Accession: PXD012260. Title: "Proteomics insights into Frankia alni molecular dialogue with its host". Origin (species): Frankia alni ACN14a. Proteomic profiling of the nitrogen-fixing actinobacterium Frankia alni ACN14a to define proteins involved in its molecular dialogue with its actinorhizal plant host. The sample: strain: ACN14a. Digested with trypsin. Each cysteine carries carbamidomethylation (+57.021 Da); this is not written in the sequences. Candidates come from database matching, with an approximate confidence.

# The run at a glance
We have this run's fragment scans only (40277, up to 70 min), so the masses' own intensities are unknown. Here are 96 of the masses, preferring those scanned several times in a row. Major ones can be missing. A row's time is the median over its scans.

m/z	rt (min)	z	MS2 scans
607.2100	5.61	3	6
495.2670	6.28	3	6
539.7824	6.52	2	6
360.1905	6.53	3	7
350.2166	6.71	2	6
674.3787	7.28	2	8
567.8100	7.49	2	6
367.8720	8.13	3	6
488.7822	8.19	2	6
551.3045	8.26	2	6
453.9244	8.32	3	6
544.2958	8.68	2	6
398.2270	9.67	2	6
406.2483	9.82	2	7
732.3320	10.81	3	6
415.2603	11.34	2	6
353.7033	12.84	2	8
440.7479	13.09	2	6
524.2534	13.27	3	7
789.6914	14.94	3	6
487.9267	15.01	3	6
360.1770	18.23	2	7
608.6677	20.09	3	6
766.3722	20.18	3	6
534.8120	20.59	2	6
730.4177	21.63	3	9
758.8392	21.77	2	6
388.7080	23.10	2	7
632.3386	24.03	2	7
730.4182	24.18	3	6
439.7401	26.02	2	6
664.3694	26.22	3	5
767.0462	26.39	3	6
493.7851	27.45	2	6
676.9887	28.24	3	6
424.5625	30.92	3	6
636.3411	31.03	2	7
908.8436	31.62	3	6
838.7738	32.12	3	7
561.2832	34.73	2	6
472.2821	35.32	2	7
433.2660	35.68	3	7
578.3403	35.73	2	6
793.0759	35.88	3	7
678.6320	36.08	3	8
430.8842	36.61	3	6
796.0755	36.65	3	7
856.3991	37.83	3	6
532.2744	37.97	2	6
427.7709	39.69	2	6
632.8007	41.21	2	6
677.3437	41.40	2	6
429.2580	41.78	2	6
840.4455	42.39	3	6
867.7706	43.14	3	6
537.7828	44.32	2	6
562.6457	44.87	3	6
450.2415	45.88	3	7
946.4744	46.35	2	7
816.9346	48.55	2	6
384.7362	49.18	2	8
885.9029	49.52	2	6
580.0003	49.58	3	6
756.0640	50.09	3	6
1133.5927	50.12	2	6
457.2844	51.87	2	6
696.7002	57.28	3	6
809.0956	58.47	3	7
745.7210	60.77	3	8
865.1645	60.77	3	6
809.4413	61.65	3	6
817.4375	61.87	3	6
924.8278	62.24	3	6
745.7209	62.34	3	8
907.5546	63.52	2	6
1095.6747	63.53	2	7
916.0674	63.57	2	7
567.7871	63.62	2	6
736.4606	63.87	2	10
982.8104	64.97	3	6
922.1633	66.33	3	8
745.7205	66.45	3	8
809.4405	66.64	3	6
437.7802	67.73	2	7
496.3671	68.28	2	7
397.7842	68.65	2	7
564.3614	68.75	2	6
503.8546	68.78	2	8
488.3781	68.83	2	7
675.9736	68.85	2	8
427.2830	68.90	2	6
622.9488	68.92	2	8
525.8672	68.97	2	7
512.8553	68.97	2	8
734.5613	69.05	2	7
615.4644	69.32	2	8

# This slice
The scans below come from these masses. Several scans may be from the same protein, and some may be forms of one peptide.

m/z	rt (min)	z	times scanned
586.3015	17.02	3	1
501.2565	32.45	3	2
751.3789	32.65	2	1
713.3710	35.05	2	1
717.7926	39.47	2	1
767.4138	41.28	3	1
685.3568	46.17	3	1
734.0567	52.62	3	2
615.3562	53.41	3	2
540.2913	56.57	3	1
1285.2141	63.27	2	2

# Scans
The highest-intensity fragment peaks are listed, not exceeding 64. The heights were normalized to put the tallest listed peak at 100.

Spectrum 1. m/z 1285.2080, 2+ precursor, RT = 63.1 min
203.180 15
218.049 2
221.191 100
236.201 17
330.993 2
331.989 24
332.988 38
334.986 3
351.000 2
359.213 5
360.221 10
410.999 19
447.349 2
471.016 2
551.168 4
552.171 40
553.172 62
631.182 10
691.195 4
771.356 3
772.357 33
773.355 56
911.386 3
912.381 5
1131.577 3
Top candidate: no peptide assigned

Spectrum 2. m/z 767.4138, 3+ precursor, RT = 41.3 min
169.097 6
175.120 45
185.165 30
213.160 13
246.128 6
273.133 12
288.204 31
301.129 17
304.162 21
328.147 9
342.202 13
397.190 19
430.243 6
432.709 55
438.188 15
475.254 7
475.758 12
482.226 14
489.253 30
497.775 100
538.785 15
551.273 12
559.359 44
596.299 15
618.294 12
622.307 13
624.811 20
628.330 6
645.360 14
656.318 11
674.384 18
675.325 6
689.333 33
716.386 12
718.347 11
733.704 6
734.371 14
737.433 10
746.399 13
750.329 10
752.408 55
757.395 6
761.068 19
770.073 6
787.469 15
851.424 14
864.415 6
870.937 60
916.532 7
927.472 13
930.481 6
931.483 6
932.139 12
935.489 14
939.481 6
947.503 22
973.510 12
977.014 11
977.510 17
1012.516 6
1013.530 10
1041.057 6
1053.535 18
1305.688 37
Top candidate: TTARPRPVDTGSLCLDLVATR isolated at M+1 (prob. 0.99)
From: Zinc finger CGNR domain-containing protein (FRAAL5391, Q0RET2)
Fragment assignments: y1 at 175.12, y5 at 559.36, y6 at 674.38, y7 at 787.47, y8 at 947.50, y12 at 1305.69, y17^2+ at 935.49, y18^2+ at 1013.53, b4 at 430.24, b6^2+ at 342.20, b9^2+ at 497.78, b16^2+ at 870.94, b17^2+ at 927.47, b18^2+ at 977.01, y8-NH3 at 930.48, b9-NH3 at 977.51, b9-NH3^2+ at 489.25, prec-H2O^3+ at 761.07, int(LV-CO) at 185.17, int(LV) at 213.16, y8-NH3 isotope at 931.48

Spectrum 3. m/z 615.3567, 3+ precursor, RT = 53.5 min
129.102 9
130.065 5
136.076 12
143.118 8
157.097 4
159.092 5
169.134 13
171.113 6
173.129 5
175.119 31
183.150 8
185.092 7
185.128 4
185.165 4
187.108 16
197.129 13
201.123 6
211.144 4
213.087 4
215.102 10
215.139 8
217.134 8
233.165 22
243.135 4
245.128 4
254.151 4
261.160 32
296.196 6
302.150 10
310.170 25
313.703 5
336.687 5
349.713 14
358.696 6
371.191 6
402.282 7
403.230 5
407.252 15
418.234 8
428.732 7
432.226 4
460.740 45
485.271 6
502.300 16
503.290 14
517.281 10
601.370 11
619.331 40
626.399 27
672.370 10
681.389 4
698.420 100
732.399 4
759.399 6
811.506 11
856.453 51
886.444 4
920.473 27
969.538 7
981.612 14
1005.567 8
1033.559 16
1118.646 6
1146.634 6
Top candidate: RLHPDPFGLLPVVVER (prob. 0.99)
From: Uncharacterized stress protein (FRAAL4828, Q0RGB9)
Fragment assignments: y1 at 175.12, y3 at 403.23, y4 at 502.30, y5 at 601.37, y6 at 698.42, y6^2+ at 349.71, y7 at 811.51, y9 at 981.61, b3 at 407.25, b5 at 619.33, b5^2+ at 310.17, b6^2+ at 358.70, b7^2+ at 432.23, b8 at 920.47, b8^2+ at 460.74, b9 at 1033.56, b9^2+ at 517.28, b10 at 1146.63, y4-NH3 at 485.27, y6-NH3 at 681.39, a9 at 1005.57, a10 at 1118.65, int(GL-CO) at 143.12, int(PV-CO) at 169.13, int(GL) at 171.11, int(LP-CO) at 183.15, int(PD-CO) at 185.09, int(PV) at 197.13, int(LP) at 211.14, int(PD) at 213.09, int(PF-CO) at 217.13, int(PF) at 245.13, int(PVV) at 296.20, int(PFG) at 302.15

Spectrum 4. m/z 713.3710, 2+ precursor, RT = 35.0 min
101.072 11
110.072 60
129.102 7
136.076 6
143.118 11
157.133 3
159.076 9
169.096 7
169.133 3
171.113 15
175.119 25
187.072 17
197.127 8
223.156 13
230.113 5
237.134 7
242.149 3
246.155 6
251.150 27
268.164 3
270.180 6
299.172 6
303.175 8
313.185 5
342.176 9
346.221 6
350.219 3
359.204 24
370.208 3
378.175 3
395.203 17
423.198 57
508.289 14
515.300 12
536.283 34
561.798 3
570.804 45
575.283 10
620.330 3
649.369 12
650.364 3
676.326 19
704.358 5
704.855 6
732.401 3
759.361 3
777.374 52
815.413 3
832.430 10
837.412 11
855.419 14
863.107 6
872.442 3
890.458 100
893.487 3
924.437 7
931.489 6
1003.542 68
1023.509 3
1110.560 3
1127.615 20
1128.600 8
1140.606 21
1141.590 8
Top candidate: DAVHLLTTSEPSR (prob. 0.99)
From: Zinc finger CGNR domain-containing protein (FRAAL5391, Q0RET2)
Fragment assignments: y1 at 175.12, y3 at 359.20, y5 at 575.28, y6 at 676.33, y7 at 777.37, y8 at 890.46, y9 at 1003.54, y10 at 1140.61, y10^2+ at 570.80, b2 at 187.07, b4 at 423.20, b5 at 536.28, b6 at 649.37, y3-NH3 at 342.18, y7-H2O at 759.36, y8-H2O at 872.44, y10-H2O^2+ at 561.80, b7-H2O at 732.40, a2 at 159.08, a4 at 395.20, a5 at 508.29, prec-NH3^2+ at 704.86, int(AV-CO) at 143.12, int(AV) at 171.11, int(HL-CO) at 223.16, int(VH) at 237.13, int(HL) at 251.15, int(VHL) at 350.22, immonium H at 110.07

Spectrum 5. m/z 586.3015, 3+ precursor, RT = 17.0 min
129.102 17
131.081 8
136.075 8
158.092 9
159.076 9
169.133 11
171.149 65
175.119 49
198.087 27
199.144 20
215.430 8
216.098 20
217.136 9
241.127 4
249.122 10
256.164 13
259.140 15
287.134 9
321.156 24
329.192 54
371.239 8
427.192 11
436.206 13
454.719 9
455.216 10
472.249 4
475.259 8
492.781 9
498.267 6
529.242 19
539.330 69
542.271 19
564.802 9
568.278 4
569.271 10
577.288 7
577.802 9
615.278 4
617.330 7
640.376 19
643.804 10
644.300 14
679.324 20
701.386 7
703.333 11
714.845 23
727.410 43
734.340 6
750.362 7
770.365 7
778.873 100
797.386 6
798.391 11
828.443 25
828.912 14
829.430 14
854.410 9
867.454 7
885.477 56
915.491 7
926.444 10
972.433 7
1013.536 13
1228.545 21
Top candidate: unidentified

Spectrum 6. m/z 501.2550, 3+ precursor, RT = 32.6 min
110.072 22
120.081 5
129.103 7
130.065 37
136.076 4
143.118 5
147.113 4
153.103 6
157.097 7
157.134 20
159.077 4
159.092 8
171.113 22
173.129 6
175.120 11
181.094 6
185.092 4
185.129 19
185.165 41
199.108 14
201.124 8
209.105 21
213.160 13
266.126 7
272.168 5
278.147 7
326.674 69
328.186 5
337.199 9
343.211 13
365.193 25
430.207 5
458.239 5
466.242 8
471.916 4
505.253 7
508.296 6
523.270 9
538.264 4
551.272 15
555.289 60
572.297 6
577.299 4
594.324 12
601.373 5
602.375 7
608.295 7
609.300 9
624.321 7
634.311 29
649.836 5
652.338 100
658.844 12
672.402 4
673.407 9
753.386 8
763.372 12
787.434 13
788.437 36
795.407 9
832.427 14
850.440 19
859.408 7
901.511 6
Top candidate: HAGVWTPTPPDRAP (prob. 0.99)
From: Uncharacterized stress protein (FRAAL4828, Q0RGB9)
Fragment assignments: y3 at 343.21, y4 at 458.24, y5 at 555.29, y5^2+ at 278.15, y6 at 652.34, y6^2+ at 326.67, y7 at 753.39, y8 at 850.44, b2 at 209.11, b3 at 266.13, b4 at 365.19, b5 at 551.27, y5-NH3 at 538.26, y8-H2O at 832.43, b6-H2O at 634.31, a4 at 337.20, int(GV-CO) at 129.10, int(GV) at 157.10, int(TP-CO) at 171.11, int(TP) at 199.11, int(PPDR) at 466.24, immonium H at 110.07, immonium W at 159.09

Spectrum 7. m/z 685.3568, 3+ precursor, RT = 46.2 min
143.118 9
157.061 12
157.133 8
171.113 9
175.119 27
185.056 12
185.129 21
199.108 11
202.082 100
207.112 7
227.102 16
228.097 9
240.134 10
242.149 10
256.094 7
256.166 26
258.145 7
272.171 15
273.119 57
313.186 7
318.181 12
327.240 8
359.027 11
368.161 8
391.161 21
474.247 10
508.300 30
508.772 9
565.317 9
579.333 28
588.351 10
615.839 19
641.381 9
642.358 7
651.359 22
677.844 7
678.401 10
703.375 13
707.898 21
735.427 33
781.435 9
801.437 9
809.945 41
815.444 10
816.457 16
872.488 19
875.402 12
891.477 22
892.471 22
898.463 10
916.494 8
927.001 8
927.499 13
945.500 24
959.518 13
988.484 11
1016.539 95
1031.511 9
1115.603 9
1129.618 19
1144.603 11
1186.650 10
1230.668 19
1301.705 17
Top candidate: SNAYGFLATLGSHGVAPHVR (prob. 0.99)
From: Uncharacterized stress protein (FRAAL4828, Q0RGB9)
Fragment assignments: y1 at 175.12, y4 at 508.30, y5 at 579.33, y6 at 678.40, y7 at 735.43, y8 at 872.49, y9 at 959.52, y10 at 1016.54, y10^2+ at 508.77, y11 at 1129.62, y11^2+ at 565.32, y12 at 1230.67, y12^2+ at 615.84, y13 at 1301.71, y13^2+ at 651.36, y14^2+ at 707.90, y15^2+ at 781.44, y16^2+ at 809.95, y17^2+ at 891.48, y18^2+ at 927.00, b2 at 202.08, b3 at 273.12, y13-H2O^2+ at 642.36, y16-NH3^2+ at 801.44, b2-NH3 at 185.06, b3-NH3 at 256.09, int(LG-CO) at 143.12, int(LA-CO) at 157.13, int(LG) at 171.11, int(LA) at 185.13, int(LGS-H2O) at 240.13, int(LGS) at 258.15, int(GFL) at 318.18, int(YGF) at 368.16, y18^2+ isotope at 927.50

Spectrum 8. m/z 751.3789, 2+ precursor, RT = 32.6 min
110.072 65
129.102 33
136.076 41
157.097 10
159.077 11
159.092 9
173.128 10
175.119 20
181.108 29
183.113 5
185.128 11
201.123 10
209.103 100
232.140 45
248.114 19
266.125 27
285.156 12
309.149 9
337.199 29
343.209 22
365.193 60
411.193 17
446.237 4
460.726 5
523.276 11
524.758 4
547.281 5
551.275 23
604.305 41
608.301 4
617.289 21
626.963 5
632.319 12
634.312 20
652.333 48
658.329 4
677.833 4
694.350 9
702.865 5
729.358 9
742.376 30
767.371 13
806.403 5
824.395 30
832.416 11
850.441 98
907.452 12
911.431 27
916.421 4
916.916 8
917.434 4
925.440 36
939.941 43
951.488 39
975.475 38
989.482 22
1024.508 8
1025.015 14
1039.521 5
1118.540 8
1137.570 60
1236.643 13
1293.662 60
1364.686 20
The same neutral mass as scan 6, in a different charge state and at about the same time. Shared peaks include scan 6's b2, b3, b4, b5, y3 and y8.
Top candidate: HAGVWTPTPPDRAP (prob. 0.99)
From: Uncharacterized stress protein (FRAAL4828, Q0RGB9)
Fragment assignments: y3 at 343.21, y8 at 850.44, y9 at 951.49, y10 at 1137.57, y11 at 1236.64, y12 at 1293.66, y13 at 1364.69, b2 at 209.10, b3 at 266.13, b4 at 365.19, b5 at 551.28, b12^2+ at 658.33, b3-H2O at 248.11, b6-H2O at 634.31, b8-H2O at 832.42, a2 at 181.11, a4 at 337.20, a5 at 523.28, prec-H2O^2+ at 742.38, int(GV-CO) at 129.10, int(GV) at 157.10, immonium H at 110.07, immonium W at 159.09

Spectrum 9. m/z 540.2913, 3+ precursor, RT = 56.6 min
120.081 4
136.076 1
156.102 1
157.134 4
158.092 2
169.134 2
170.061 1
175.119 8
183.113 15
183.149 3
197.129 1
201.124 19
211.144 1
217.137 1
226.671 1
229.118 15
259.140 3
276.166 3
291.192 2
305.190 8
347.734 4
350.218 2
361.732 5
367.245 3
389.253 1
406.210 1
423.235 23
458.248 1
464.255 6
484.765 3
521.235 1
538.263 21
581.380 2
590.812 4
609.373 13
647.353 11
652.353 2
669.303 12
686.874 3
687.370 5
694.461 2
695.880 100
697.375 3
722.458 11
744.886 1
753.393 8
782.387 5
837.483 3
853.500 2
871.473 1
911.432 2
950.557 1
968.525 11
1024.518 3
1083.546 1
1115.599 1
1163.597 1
Top candidate: LDPLRLELMDFTR (prob. 0.99)
From: Uncharacterized stress protein (FRAAL4828, Q0RGB9)
Fragment assignments: y1 at 175.12, y2 at 276.17, y3 at 423.24, y4 at 538.26, y5 at 669.30, y6 at 782.39, y7 at 911.43, y8 at 1024.52, y9^2+ at 590.81, y10^2+ at 647.35, y11^2+ at 695.88, y11^3+ at 464.26, y12^2+ at 753.39, b2 at 229.12, b7 at 837.48, y1-NH3 at 158.09, y2-NH3 at 259.14, y3-NH3 at 406.21, y4-NH3 at 521.24, y9-NH3 at 1163.60, y11-H2O^2+ at 686.87, y11-NH3^2+ at 687.37, y12-NH3^2+ at 744.89, a2 at 201.12, int(PL-CO) at 183.15, int(PL) at 211.14, int(PLR) at 367.25, int(PLRLE) at 609.37, int(PLRLEL) at 722.46, immonium F at 120.08

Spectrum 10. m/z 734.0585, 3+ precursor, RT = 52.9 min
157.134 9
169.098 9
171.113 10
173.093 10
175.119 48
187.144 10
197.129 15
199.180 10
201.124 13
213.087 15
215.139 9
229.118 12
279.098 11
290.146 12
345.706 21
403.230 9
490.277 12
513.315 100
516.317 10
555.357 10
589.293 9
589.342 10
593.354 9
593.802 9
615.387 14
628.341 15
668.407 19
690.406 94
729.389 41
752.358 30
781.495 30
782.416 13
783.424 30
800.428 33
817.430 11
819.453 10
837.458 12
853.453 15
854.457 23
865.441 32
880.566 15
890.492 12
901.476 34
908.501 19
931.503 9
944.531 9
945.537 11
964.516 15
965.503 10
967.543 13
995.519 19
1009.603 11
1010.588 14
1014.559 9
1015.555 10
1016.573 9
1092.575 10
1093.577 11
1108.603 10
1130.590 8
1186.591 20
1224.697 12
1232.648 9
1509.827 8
Top candidate: KVADIAANPDIQVIYAVEDR (prob. 0.90)
From: Uncharacterized stress protein (FRAAL4828, Q0RGB9)
Fragment assignments: y1 at 175.12, y2 at 290.15, y5 at 589.29, y6 at 752.36, y7 at 865.44, y8 at 964.52, y9 at 1092.58, b10 at 995.52, b11 at 1108.60, y9 isotope at 1093.58
Another precursor seems to contribute: APAHLVFTAYDLTATDPVAAR, charge 3, m/z 734.05; its peaks: b2 at 169.10, b5 at 490.28, y5 at 513.32, b6 at 589.34, y6 at 628.34, y7 at 729.39, y8 at 800.43, b8 at 837.46, y9 at 901.48, b9 at 908.50, y10 at 1014.56, b11 at 1186.59

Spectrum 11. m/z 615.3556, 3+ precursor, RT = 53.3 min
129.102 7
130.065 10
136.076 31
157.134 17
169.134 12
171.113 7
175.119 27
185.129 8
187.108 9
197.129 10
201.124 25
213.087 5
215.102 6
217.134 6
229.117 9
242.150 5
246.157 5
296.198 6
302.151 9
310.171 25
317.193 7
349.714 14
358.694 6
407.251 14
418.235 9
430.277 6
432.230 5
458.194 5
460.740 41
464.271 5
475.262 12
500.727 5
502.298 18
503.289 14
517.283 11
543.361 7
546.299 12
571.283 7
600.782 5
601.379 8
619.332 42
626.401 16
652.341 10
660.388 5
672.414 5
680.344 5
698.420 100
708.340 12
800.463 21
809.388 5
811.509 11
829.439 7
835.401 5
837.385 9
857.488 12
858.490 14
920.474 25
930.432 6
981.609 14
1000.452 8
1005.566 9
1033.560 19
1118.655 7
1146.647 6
The same precursor as scan 3 and at about the same time. Recurring here: that scan's b9^2+, b10, y1, y4, y6, y6^2+, y7 and y9.
Top candidate: RLHPDPFGLLPVVVER (prob. 0.99)
From: Uncharacterized stress protein (FRAAL4828, Q0RGB9)
Fragment assignments: y1 at 175.12, y4 at 502.30, y6 at 698.42, y6^2+ at 349.71, y7 at 811.51, y9 at 981.61, b3 at 407.25, b5 at 619.33, b5^2+ at 310.17, b6^2+ at 358.69, b7^2+ at 432.23, b8 at 920.47, b8^2+ at 460.74, b9 at 1033.56, b9^2+ at 517.28, b10 at 1146.65, a9 at 1005.57, a10 at 1118.66, int(PV-CO) at 169.13, int(GL) at 171.11, int(PV) at 197.13, int(VE-CO) at 201.12, int(PD) at 213.09, int(VE) at 229.12, int(PVV) at 296.20, int(PFG) at 302.15
Another precursor seems to contribute: YPEGLANQGIGAELIAAR, charge 3, m/z 615.00; its peaks: y2 at 246.16, y3 at 317.19, y4 at 430.28, y5 at 543.36, y8 at 800.46, b9 at 930.43

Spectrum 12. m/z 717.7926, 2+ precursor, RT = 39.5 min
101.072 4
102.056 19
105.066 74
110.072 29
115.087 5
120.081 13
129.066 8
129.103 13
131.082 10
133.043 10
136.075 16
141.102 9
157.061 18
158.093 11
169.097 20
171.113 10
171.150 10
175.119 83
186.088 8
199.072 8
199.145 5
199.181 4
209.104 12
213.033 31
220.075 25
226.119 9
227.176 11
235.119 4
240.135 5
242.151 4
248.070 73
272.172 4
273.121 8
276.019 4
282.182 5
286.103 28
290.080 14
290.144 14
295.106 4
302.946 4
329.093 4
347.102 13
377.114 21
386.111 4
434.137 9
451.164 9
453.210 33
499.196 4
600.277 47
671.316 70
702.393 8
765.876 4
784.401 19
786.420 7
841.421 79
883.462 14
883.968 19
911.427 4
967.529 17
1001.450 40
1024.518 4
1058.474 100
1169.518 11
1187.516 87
Top candidate: SCEGCGLAFYDR (prob. 0.99)
From: Zinc finger CGNR domain-containing protein (FRAAL5391, Q0RET2)
Fragment assignments: y1 at 175.12, y2 at 290.14, y3 at 453.21, y4 at 600.28, y5 at 671.32, y6 at 784.40, y7 at 841.42, y8 at 1001.45, y9 at 1058.47, y10 at 1187.52, b2 at 248.07, b3 at 377.11, b4 at 434.14, y1-NH3 at 158.09, y2-NH3 at 273.12, a2 at 220.08, int(GL) at 171.11, int(GLA) at 242.15, int(CE) at 290.08, int(CEG-H2O) at 329.09, int(CEG) at 347.10, immonium E at 102.06, immonium F at 120.08, immonium C(cam) at 133.04, immonium Y at 136.08

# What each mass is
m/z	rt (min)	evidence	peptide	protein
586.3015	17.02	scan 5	unlabelled	-
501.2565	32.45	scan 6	HAGVWTPTPPDRAP	Uncharacterized stress protein (Q0RGB9)
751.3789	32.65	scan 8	HAGVWTPTPPDRAP	Uncharacterized stress protein (Q0RGB9)
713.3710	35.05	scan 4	DAVHLLTTSEPSR	Zinc finger CGNR domain-containing protein (Q0RET2)
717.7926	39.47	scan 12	SCEGCGLAFYDR	Zinc finger CGNR domain-containing protein (Q0RET2)
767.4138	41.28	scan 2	TTARPRPVDTGSLCLDLVATR isolated at M+1	Zinc finger CGNR domain-containing protein (Q0RET2)
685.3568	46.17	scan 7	SNAYGFLATLGSHGVAPHVR	Uncharacterized stress protein (Q0RGB9)
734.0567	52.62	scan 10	KVADIAANPDIQVIYAVEDR	Uncharacterized stress protein (Q0RGB9)
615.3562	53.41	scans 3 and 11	RLHPDPFGLLPVVVER	Uncharacterized stress protein (Q0RGB9)
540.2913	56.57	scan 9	LDPLRLELMDFTR	Uncharacterized stress protein (Q0RGB9)
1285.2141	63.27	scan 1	unlabelled	-

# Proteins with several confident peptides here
- Scans 2, 4 and 12: 3 peptides of Zinc finger CGNR domain-containing protein (FRAAL5391, Q0RET2). These scans cover residues 14-34, 138-150 and 153-164 of its 230 residues.
- Scans 3, 6, 7, 8, 9, 10 and 11: 5 peptides of Uncharacterized stress protein (FRAAL4828, Q0RGB9). These scans cover residues 28-47, 70-89 and 136-178 of its 178 residues.